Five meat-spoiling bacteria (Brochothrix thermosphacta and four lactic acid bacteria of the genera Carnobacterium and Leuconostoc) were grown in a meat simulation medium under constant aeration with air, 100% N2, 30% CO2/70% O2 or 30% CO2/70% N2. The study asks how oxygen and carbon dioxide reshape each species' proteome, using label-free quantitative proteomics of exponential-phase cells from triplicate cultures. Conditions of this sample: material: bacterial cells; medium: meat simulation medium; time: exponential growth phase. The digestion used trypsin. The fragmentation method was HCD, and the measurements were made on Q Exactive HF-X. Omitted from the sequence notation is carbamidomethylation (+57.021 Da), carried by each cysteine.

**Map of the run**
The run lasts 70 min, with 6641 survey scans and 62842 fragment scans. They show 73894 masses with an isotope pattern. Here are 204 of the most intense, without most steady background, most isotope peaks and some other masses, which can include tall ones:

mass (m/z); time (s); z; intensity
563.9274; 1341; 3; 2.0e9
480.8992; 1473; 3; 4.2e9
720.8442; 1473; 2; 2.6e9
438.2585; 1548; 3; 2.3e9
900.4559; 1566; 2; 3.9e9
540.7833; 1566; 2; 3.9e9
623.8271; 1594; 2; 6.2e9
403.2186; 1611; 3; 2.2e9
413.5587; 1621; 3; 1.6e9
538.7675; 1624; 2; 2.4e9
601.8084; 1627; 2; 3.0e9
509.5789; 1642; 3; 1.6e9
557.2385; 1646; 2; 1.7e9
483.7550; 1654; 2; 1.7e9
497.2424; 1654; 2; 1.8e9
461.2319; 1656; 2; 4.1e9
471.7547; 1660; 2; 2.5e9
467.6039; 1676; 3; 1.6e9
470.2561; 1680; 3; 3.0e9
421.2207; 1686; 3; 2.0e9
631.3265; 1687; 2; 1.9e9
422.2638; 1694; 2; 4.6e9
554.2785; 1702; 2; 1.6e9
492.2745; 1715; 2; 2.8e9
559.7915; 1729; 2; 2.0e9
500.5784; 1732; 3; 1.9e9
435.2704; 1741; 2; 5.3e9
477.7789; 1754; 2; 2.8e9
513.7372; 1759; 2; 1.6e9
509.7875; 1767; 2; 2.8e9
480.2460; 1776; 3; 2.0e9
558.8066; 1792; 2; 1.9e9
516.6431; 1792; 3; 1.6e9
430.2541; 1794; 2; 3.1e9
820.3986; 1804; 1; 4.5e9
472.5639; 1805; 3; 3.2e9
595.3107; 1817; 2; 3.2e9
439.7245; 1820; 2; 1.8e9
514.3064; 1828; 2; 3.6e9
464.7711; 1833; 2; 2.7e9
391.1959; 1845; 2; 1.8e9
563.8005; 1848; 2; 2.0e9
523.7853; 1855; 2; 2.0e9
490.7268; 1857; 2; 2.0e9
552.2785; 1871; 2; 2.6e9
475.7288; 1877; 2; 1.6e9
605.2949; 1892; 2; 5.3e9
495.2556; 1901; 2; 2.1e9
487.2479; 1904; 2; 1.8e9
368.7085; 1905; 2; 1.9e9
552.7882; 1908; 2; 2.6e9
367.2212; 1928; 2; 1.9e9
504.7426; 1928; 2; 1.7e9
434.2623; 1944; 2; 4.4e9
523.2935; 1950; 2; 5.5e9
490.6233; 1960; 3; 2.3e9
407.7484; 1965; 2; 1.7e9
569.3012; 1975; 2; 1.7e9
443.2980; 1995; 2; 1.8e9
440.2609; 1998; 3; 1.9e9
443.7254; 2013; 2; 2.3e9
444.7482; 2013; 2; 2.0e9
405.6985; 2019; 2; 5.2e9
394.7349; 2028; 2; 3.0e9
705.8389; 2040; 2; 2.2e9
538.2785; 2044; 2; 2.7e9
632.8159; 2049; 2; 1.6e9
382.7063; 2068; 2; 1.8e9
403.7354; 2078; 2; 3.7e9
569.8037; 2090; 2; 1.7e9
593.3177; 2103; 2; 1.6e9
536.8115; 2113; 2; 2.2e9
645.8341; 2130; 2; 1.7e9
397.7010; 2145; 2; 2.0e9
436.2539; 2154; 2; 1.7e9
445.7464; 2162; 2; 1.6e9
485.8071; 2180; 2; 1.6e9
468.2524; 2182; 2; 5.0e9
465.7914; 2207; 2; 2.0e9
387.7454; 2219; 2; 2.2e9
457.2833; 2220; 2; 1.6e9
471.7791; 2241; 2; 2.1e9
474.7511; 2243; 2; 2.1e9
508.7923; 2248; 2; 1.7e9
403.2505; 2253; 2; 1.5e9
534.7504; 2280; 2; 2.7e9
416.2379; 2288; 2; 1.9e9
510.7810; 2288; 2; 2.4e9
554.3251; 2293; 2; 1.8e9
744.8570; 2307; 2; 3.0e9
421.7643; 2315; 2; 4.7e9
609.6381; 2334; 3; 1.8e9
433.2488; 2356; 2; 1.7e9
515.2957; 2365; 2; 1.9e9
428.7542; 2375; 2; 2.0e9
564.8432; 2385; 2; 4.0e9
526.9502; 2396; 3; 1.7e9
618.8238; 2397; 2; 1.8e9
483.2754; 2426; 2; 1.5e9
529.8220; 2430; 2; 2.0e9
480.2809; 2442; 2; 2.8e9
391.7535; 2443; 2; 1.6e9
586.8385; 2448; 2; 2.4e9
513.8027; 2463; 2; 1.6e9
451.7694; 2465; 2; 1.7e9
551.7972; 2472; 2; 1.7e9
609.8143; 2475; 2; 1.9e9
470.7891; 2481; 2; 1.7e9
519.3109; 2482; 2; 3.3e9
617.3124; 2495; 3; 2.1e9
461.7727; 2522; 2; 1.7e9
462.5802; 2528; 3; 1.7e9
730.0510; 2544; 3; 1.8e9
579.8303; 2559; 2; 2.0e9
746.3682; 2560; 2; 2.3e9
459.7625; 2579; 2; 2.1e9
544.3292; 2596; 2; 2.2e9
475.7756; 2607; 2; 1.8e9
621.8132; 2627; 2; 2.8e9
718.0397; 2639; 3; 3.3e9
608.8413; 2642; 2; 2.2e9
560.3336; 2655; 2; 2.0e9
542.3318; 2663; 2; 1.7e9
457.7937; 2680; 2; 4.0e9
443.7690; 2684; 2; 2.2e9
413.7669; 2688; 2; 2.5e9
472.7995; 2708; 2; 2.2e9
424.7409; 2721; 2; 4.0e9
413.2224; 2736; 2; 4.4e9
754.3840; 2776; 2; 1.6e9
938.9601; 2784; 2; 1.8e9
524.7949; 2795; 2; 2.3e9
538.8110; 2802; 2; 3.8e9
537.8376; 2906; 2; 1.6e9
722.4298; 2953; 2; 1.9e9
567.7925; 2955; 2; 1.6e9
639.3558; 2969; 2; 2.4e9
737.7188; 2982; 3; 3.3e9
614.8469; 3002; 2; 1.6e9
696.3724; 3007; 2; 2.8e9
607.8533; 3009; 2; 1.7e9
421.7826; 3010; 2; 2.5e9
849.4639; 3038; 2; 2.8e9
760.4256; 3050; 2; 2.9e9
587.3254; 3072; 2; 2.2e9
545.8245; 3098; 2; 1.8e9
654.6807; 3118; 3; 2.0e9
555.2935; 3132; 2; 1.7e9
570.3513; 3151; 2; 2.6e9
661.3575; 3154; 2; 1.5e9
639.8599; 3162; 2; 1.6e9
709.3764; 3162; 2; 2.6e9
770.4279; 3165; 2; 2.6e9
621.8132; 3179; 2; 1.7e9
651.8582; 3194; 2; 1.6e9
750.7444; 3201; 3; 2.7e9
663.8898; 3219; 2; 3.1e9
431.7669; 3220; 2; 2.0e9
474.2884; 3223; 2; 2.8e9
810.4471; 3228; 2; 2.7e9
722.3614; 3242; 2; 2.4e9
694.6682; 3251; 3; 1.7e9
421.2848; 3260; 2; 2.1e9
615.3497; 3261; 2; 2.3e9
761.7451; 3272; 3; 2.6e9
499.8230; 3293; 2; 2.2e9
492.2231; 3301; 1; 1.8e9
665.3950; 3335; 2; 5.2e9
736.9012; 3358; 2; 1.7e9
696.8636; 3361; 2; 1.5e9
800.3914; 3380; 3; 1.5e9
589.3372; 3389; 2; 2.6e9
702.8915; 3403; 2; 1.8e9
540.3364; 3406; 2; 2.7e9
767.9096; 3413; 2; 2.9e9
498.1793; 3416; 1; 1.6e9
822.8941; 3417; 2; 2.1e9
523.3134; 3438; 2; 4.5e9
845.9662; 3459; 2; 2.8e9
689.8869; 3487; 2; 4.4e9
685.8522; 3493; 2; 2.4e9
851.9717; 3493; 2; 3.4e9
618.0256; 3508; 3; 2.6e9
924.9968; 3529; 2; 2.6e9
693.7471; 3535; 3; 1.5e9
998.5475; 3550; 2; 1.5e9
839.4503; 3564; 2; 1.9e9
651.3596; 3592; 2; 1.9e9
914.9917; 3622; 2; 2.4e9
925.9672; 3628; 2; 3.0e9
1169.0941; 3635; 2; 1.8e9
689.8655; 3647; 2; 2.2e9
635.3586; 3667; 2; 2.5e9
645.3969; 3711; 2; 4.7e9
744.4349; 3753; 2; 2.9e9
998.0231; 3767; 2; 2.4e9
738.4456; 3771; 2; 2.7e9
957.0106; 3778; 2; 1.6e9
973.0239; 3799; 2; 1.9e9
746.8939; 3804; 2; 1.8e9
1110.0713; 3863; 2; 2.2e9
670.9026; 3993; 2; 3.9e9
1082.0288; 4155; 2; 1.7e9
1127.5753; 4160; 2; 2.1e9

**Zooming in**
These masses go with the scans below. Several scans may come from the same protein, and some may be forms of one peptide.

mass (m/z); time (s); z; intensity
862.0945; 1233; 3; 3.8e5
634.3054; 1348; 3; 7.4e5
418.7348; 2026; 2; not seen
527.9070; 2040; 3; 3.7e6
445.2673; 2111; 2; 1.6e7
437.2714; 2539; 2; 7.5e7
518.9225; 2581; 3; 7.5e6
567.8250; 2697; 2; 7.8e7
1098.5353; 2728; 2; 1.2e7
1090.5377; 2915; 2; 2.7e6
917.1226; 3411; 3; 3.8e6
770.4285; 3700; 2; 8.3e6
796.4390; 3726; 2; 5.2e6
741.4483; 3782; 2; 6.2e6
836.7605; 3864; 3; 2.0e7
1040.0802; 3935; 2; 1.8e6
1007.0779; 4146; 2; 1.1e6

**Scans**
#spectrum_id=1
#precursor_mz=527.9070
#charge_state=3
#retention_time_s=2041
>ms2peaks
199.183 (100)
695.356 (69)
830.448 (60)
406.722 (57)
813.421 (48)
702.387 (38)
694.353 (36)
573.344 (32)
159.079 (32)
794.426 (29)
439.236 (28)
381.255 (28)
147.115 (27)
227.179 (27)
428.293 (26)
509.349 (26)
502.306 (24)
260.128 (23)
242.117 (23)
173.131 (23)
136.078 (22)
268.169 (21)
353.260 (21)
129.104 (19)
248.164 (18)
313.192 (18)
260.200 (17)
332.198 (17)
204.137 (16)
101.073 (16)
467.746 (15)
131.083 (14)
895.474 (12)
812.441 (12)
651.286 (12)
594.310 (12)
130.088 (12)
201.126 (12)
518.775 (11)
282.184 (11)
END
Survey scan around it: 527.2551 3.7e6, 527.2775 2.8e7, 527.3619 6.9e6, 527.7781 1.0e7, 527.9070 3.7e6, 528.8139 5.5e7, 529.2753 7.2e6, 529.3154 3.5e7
Peptide: YETHTADLSMEER (about even, 60%)
Labelled peaks: 651.286: y5+ | 136.078: Y immonium

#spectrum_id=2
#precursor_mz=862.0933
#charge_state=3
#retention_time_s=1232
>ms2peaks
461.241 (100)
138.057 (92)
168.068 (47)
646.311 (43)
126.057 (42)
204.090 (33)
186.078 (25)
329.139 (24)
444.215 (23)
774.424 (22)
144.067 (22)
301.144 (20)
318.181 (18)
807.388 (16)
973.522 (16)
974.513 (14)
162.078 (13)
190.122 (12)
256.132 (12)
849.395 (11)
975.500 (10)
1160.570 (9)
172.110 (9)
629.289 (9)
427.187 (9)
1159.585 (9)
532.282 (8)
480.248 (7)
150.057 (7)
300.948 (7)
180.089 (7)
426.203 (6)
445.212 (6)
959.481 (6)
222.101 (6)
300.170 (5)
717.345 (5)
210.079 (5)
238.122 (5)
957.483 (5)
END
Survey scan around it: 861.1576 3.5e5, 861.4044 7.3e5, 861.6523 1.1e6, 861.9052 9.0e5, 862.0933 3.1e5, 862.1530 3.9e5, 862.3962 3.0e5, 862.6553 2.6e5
Peptide: no reliable match

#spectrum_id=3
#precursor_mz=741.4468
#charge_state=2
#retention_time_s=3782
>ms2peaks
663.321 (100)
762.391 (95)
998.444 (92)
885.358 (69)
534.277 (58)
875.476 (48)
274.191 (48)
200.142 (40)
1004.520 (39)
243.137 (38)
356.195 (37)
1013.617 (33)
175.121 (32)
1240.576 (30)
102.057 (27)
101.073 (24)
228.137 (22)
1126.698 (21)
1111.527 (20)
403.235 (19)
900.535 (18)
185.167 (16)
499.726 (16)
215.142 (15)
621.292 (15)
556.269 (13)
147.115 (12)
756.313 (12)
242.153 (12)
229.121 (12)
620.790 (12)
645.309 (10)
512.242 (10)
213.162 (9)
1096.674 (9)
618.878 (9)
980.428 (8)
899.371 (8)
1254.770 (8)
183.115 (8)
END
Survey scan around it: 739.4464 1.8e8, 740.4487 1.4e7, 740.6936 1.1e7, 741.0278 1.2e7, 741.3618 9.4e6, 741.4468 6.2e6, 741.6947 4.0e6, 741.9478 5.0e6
Peptide: NLQILDNALQLVK (more likely than not, 80%); or NLQILDNAIQLVK (less likely, 5%)
The sequence fits with Ile and with Leu.
Labelled peaks, assuming the first: 147.115: y1+ | 900.535: y8+ | 1013.617: y9+ | 1126.698: y10+ | 228.137: b2+ | 356.195: b3+ | 618.878: y11-H2O++ | 200.142: a2+ | 101.073: Q immonium

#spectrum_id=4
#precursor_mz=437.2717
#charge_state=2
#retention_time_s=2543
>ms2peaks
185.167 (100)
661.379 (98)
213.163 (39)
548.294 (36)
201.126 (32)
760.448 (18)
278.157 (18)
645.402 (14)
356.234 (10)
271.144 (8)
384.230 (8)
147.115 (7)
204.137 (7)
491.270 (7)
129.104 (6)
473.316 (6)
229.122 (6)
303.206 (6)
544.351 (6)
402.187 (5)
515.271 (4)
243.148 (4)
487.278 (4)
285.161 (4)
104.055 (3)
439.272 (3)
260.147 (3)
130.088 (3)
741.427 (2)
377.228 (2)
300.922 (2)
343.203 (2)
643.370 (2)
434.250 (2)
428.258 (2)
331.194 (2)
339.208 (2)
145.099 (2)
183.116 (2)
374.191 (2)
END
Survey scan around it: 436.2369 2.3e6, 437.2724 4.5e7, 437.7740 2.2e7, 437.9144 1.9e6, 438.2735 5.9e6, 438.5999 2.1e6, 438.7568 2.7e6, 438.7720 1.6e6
Peptide: IVLGGGVMK (almost certain, 99%)
Labelled peaks: 147.115: y1+ | 278.157: y2+ | 377.228: y3+ | 434.250: y4+ | 491.270: y5+ | 548.294: y6+ | 661.379: y7+ | 331.194: y7++ | 760.448: y8+ | 213.163: b2+ | 129.104: y1-H2O+ | 130.088: y1-NH3+ | 260.147: y2-H2O+ | 185.167: a2+ | 271.144: int. GGGV | 285.161: int. LGGG | 104.055: M immonium

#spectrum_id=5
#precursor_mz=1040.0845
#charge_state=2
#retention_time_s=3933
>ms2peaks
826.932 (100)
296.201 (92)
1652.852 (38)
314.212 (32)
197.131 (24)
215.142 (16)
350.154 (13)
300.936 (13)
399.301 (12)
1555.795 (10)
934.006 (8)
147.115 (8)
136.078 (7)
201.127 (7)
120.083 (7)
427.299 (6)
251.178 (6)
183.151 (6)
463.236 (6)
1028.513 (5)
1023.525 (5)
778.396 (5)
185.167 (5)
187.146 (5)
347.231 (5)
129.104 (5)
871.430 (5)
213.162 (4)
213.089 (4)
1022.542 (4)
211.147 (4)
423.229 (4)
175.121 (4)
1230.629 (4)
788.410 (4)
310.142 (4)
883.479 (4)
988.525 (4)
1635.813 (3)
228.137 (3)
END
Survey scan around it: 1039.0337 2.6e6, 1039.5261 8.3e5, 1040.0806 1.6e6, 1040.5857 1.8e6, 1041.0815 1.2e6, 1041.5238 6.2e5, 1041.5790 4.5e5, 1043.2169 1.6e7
Peptide: ITVLPPDINQSLYMFSLK (highly likely, 90%)
Labelled peaks: 147.115: y1+ | 347.231: y3+ | 788.410: y6+ | 988.525: y8+ | 1230.629: y10+ | 1555.795: y13+ | 778.396: y13++ | 1652.852: y14+ | 826.932: y14++ | 883.479: y15++ | 215.142: b2+ | 314.212: b3+ | 427.299: b4+ | 129.104: y1-H2O+ | 1635.813: y14-NH3+ | 197.131: b2-H2O+ | 296.201: b3-H2O+ | 187.146: a2+ | 399.301: a4+ | 183.151: int. LP-CO | 185.167: int. VL-CO | 201.127: int. TV | 211.147: int. LP | 213.089: int. PD | 213.162: int. VL | 228.137: int. IN | 310.142: int. PPD | 423.229: int. LPPD | 120.083: F immonium | 136.078: Y immonium

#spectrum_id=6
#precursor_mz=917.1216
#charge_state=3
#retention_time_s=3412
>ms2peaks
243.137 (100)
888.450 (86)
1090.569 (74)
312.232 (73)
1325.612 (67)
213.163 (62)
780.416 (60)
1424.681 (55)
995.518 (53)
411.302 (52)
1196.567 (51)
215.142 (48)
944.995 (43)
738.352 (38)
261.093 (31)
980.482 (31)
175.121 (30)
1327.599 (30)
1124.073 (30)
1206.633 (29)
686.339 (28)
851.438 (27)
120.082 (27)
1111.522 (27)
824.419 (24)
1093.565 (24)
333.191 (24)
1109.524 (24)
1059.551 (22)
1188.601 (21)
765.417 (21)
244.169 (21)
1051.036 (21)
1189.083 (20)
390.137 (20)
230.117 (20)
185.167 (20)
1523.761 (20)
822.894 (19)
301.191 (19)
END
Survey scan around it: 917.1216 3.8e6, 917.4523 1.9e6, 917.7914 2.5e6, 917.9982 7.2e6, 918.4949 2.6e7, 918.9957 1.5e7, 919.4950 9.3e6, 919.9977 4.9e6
Peptide: LEMEEQTLGAYLSGHPVESFENIR (highly likely, 90%)
Labelled peaks: 175.121: y1+ | 1090.569: y9+ | 686.339: y12++ | 824.419: y14++ | 888.450: y16++ | 944.995: y17++ | 995.518: y18++ | 1059.551: y19++ | 1124.073: y20++ | 1188.601: y21++ | 243.137: b2+ | 1051.036: y19-NH3++ | 215.142: a2+ | 390.137: int. EME | 120.082: F immonium

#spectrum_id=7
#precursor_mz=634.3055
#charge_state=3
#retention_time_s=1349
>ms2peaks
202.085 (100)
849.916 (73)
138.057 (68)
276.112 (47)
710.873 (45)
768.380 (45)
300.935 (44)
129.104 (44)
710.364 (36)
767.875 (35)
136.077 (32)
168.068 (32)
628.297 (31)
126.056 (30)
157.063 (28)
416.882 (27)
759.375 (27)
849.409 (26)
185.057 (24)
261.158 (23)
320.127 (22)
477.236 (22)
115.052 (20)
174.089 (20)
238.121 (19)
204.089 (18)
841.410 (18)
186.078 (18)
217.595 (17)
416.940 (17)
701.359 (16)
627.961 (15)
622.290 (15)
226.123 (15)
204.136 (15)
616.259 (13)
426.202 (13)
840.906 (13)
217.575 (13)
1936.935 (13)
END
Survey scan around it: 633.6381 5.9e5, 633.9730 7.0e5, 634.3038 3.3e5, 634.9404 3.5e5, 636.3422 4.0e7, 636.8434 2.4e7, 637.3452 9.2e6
Peptide: none found

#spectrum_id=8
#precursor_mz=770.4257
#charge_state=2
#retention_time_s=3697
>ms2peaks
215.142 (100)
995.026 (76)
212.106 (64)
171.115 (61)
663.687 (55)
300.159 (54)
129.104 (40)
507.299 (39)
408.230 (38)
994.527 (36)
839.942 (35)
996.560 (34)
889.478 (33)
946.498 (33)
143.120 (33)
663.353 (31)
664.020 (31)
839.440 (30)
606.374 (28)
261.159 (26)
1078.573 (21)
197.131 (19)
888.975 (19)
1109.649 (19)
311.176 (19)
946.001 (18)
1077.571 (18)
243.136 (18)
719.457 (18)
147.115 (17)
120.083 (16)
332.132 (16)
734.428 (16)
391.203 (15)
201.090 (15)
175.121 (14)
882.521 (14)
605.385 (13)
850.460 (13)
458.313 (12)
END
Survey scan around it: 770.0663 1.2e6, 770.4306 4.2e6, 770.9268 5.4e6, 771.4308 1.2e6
Peptide: VAEMLNYLVVFNK (almost certain, 99%)
Labelled peaks: 147.115: y1+ | 261.159: y2+ | 408.230: y3+ | 507.299: y4+ | 606.374: y5+ | 719.457: y6+ | 882.521: y7+ | 996.560: y8+ | 1109.649: y9+ | 171.115: b2+ | 300.159: b3+ | 129.104: y1-H2O+ | 391.203: y3-NH3+ | 143.120: a2+ | 332.132: int. AEM | 120.083: F immonium

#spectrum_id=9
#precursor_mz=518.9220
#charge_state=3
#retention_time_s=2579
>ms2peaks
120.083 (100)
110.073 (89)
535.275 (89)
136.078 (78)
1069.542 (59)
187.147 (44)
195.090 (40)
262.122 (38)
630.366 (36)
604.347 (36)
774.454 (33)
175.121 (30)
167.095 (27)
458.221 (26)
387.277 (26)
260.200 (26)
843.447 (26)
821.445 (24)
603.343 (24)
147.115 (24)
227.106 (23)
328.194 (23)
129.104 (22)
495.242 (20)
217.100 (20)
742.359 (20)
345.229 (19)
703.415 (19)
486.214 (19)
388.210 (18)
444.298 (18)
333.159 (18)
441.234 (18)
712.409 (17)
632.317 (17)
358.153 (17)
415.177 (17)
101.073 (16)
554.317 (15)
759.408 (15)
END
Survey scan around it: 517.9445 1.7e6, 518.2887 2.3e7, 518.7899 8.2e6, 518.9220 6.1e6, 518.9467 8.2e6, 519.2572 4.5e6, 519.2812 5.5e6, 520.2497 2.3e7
Peptide: AGYGHPEMGHMLVR (almost certain, 99%)
Labelled peaks: 175.121: y1+ | 387.277: y3+ | 328.194: y5++ | 712.409: y6+ | 843.447: y7+ | 1069.542: y9+ | 535.275: y9++ | 632.317: y11++ | 742.359: y13++ | 495.242: y13+++ | 486.214: b5+ | 101.073: a2+ | 458.221: a5+ | 358.153: int. YGH | 415.177: int. GYGH | 110.073: H immonium | 136.078: Y immonium

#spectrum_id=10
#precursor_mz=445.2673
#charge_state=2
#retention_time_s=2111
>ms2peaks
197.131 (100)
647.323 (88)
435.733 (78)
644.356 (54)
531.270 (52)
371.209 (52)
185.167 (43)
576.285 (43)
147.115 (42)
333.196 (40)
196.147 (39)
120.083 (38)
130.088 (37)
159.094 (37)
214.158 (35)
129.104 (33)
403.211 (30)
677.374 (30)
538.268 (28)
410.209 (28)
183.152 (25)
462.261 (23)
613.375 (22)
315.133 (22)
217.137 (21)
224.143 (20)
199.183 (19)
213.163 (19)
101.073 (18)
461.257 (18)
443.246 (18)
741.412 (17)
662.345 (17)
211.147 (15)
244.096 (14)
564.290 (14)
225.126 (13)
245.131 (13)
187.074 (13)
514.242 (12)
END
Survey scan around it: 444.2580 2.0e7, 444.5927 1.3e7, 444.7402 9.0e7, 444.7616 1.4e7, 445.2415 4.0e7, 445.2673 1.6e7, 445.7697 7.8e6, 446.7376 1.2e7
Compared with scan 4, the neutral mass is about 15.99 Da heavier. Recurring here: scan 4's b2+ and y1+. Shifted by that mass: that scan's y6+ to 564.290, y7+ to 677.374.
Peptide: IVLGGGVM[Oxidation]K (highly likely, 90%)
Labelled peaks: 147.115: y1+ | 564.290: y6+ | 677.374: y7+ | 213.163: b2+ | 130.088: y1-NH3+ | 185.167: a2+

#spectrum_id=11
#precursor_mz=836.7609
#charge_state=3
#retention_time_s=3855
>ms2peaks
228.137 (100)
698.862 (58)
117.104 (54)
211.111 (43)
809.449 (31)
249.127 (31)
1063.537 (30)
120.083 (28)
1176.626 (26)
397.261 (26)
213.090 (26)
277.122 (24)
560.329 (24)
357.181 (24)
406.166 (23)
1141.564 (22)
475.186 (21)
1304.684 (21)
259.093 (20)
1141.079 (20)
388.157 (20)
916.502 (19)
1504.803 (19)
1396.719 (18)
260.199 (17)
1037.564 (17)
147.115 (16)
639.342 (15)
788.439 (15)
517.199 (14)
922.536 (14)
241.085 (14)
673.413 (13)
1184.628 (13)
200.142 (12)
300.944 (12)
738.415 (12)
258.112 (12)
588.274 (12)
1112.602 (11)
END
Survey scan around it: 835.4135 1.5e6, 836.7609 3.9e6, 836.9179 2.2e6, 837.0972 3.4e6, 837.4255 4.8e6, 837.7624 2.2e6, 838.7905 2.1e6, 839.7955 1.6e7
Peptide: VQEEFEELSLQLM[Oxidation]QDIYHLK (almost certain, 99%)
Labelled peaks: 147.115: y1+ | 260.199: y2+ | 397.261: y3+ | 560.329: y4+ | 673.413: y5+ | 788.439: y6+ | 916.502: y7+ | 1063.537: y8+ | 1176.626: y9+ | 1304.684: y10+ | 1504.803: y12+ | 809.449: y13++ | 1141.079: y18++ | 228.137: b2+ | 357.181: b3+ | 211.111: b2-NH3+ | 200.142: a2+ | 249.127: int. EF-CO | 258.112: int. QE | 277.122: int. EF | 388.157: int. EEF-H2O | 406.166: int. EEF | 120.083: F immonium

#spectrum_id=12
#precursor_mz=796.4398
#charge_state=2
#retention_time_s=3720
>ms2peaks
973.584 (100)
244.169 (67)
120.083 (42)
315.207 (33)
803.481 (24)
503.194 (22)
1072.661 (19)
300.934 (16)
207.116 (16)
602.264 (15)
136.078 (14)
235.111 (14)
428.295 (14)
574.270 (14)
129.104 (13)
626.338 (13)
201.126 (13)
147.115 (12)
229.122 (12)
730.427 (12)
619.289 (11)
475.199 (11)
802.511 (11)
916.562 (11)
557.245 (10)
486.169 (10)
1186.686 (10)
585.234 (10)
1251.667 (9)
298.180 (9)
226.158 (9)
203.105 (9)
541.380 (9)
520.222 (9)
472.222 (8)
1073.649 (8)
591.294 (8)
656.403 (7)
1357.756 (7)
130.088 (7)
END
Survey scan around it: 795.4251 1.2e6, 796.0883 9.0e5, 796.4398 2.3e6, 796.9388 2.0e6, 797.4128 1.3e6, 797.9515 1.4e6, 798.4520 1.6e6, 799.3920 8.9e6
Peptide: FSGNNVGLFDILAPK (almost certain, 99%)
Labelled peaks: 147.115: y1+ | 244.169: y2+ | 315.207: y3+ | 428.295: y4+ | 541.380: y5+ | 656.403: y6+ | 803.481: y7+ | 916.562: y8+ | 973.584: y9+ | 1072.661: y10+ | 1186.686: y11+ | 1357.756: y13+ | 235.111: b2+ | 520.222: b5+ | 619.289: b6+ | 129.104: y1-H2O+ | 130.088: y1-NH3+ | 226.158: y2-H2O+ | 298.180: y3-NH3+ | 503.194: b5-NH3+ | 602.264: b6-NH3+ | 207.116: a2+ | 591.294: a6+ | 201.126: int. DI-CO | 229.122: int. DI | 120.083: F immonium

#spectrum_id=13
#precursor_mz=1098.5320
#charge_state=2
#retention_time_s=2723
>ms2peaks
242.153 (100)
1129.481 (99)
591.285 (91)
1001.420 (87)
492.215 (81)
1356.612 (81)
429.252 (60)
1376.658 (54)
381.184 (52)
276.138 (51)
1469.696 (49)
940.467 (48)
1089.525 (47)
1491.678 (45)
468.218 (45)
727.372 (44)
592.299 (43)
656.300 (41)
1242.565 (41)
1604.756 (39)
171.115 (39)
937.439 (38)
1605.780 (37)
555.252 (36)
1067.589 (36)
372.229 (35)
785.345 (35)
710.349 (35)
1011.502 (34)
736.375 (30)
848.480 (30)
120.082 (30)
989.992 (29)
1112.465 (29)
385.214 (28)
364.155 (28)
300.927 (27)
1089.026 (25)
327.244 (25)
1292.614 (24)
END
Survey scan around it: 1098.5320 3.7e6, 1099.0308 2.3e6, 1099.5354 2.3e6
Peptide: VAALENELNIQSEETSSSM[Oxidation]K (almost certain, 99%)
Labelled peaks: 381.184: y3+ | 468.218: y4+ | 555.252: y5+ | 656.300: y6+ | 785.345: y7+ | 1001.420: y9+ | 1129.481: y10+ | 1242.565: y11+ | 1356.612: y12+ | 1469.696: y13+ | 171.115: b2+ | 242.153: b3+ | 727.372: b7+ | 1067.589: b10+ | 364.155: y3-NH3+ | 592.299: y6-CH4SO+ | 1112.465: y10-NH3+ | 1292.614: y12-CH4SO+ | 710.349: b7-NH3+ | 1089.525: parent-H2O++ | 385.214: int. AALE

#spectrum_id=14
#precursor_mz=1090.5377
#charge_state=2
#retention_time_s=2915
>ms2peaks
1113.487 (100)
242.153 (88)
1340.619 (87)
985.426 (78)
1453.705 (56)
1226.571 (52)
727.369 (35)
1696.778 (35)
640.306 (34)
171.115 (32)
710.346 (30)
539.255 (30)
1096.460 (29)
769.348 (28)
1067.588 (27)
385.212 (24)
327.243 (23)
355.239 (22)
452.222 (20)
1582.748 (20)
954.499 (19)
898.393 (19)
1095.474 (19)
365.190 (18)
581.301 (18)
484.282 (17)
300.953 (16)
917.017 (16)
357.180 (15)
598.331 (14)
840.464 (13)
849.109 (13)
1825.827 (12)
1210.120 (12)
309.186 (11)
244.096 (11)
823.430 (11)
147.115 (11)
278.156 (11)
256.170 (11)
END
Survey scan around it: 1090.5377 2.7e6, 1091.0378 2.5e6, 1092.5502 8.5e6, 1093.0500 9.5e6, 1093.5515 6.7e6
Relative to scan 13, this peptide measures about 15.99 Da lighter. Shared peaks include scan 13's b2+, b3+, b7+ and b10+. Moved by the same mass: that scan's y3+ to 365.190, y4+ to 452.222, y5+ to 539.255, y6+ to 640.306, y7+ to 769.348.
Peptide: VAALENELNIQSEETSSSMK (almost certain, 99%)
Labelled peaks: 147.115: y1+ | 278.156: y2+ | 365.190: y3+ | 452.222: y4+ | 539.255: y5+ | 640.306: y6+ | 769.348: y7+ | 898.393: y8+ | 985.426: y9+ | 1113.487: y10+ | 1226.571: y11+ | 1340.619: y12+ | 1453.705: y13+ | 1582.748: y14+ | 1696.778: y15+ | 1825.827: y16+ | 171.115: b2+ | 242.153: b3+ | 355.239: b4+ | 484.282: b5+ | 598.331: b6+ | 727.369: b7+ | 840.464: b8+ | 954.499: b9+ | 1067.588: b10+ | 1095.474: y10-H2O+ | 1096.460: y10-NH3+ | 581.301: b6-NH3+ | 710.346: b7-NH3+ | 823.430: b8-NH3+ | 327.243: a4+ | 244.096: int. EN | 256.170: int. AAL | 357.180: int. LEN | 385.212: int. AALE

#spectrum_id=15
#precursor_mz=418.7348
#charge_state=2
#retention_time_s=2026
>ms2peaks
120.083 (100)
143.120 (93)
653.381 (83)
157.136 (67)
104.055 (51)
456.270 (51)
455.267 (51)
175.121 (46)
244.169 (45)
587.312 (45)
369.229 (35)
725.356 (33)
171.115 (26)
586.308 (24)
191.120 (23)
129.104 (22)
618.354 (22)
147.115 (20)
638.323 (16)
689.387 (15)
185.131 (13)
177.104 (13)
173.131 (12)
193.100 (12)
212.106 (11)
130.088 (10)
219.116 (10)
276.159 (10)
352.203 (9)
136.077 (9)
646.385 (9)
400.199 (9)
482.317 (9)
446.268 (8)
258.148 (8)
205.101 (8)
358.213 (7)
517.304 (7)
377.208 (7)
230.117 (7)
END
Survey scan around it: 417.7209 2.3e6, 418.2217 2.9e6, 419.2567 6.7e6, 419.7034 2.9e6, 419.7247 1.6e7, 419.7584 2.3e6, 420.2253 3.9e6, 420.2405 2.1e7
Peptide: FATAGLEK (almost certain, 99%)
Labelled peaks: 147.115: y1+ | 276.159: y2+ | 446.268: y4+ | 517.304: y5+ | 618.354: y6+ | 689.387: y7+ | 219.116: b2+ | 129.104: y1-H2O+ | 130.088: y1-NH3+ | 258.148: y2-H2O+ | 191.120: a2+ | 212.106: int. TAG-H2O | 230.117: int. TAG | 120.083: F immonium

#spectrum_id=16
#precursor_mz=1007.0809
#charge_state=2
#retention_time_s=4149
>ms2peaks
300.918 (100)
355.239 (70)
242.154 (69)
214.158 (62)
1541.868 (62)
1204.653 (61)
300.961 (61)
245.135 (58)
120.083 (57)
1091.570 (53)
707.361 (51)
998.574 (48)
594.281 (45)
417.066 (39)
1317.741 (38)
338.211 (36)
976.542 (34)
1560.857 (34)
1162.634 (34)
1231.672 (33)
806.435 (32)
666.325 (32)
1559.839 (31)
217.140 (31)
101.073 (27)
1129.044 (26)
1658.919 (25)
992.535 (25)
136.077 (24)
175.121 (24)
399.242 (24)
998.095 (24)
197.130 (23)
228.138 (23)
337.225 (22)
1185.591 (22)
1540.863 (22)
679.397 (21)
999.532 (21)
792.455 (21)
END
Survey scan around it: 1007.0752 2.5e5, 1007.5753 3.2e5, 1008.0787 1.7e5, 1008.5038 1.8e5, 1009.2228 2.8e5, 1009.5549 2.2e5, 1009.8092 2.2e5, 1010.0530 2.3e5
Peptide: QILVNQILDAVVLGSESSK (almost certain, 99%)
Labelled peaks: 594.281: y6+ | 707.361: y7+ | 806.435: y8+ | 976.542: y10+ | 1091.570: y11+ | 1204.653: y12+ | 1317.741: y13+ | 1559.839: y15+ | 1658.919: y16+ | 242.154: b2+ | 355.239: b3+ | 337.225: b3-H2O+ | 338.211: b3-NH3+ | 101.073: a1+ | 214.158: a2+ | 998.574: parent-NH3++

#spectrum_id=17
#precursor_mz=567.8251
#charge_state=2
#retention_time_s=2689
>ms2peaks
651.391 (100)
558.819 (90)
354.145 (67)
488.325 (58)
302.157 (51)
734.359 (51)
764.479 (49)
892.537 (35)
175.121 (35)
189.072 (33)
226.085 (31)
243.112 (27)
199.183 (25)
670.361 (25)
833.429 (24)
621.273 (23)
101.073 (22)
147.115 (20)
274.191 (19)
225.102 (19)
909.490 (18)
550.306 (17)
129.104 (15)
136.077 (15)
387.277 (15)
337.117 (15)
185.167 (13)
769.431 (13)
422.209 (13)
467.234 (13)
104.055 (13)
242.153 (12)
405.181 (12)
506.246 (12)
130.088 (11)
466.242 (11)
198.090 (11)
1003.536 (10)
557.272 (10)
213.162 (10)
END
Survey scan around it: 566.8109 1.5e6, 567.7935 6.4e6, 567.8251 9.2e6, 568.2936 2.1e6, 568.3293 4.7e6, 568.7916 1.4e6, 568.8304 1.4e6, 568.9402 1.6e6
Peptide: QNQLYTLVR (almost certain, 99%)
Labelled peaks: 175.121: y1+ | 274.191: y2+ | 387.277: y3+ | 488.325: y4+ | 651.391: y5+ | 764.479: y6+ | 892.537: y7+ | 243.112: b2+ | 225.102: b2-H2O+ | 226.085: b2-NH3+ | 354.145: b3-NH3+ | 466.242: b4-H2O+ | 467.234: b4-NH3+ | 101.073: a1+ | 558.819: parent-H2O++ | 185.167: int. LV-CO | 213.162: int. LV | 242.153: int. QL | 136.077: Y immonium
Likely also present: MGLVLDM[Oxidation]SPR, charge 2, m/z 567.79; its peaks: 189.072: b2+ | 302.157: b3+ | 506.246: y4+ | 621.273: y5+ | 734.359: y6+ | 833.429: y7+ | 1003.536: y9+

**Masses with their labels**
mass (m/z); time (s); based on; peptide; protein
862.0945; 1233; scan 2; not assigned; -
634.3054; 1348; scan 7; not assigned; -
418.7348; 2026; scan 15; FATAGLEK; dnaE
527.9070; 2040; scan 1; YETHTADLSMEER (uncertain); dnaE, if the peptide is right
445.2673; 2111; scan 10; IVLGGGVM[Oxidation]K; Fructokinase (A0AAW9K0W6)
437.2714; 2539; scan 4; IVLGGGVMK; Fructokinase (A0AAW9K0W6)
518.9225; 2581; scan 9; AGYGHPEMGHMLVR; Fructokinase (A0AAW9K0W6)
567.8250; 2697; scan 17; QNQLYTLVR; Fructokinase (A0AAW9K0W6)
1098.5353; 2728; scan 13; VAALENELNIQSEETSSSM[Oxidation]K; Resolvase HTH domain-containing protein (A0AAW9K1R8)
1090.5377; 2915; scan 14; VAALENELNIQSEETSSSMK; Resolvase HTH domain-containing protein (A0AAW9K1R8)
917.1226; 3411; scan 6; LEMEEQTLGAYLSGHPVESFENIR; dnaE
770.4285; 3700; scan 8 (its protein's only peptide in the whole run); VAEMLNYLVVFNK; QueT transporter family protein (A0AAW9K5M8) (rests on one peptide)
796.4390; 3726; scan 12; FSGNNVGLFDILAPK; dnaE
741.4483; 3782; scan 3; NLQILDNALQLVK (I or L uncertain); dnaE
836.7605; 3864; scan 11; VQEEFEELSLQLM[Oxidation]QDIYHLK; Resolvase HTH domain-containing protein (A0AAW9K1R8)
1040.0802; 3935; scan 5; ITVLPPDINQSLYMFSLK; dnaE
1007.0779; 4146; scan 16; QILVNQILDAVVLGSESSK; dnaE

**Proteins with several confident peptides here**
- Scans 3, 5, 6, 12, 15 and 16: 6 peptides of DNA polymerase III subunit alpha (dnaE, A0AAW9JV80). These scans cover residues 241-248, 544-556, 781-798, 882-896, 910-933 and 1019-1037 of its 1114 residues. Scan 1 may belong here too.
- Scans 4, 9, 10 and 17: 3 peptides of Fructokinase (RAK27_00030, A0AAW9K0W6). These scans cover residues 145-158 and 226-243 of its 287 residues.
- Scans 11, 13 and 14: 2 peptides of Resolvase HTH domain-containing protein (RAK27_06280, A0AAW9K1R8). These scans cover residues 31-50 and 53-72 of its 116 residues.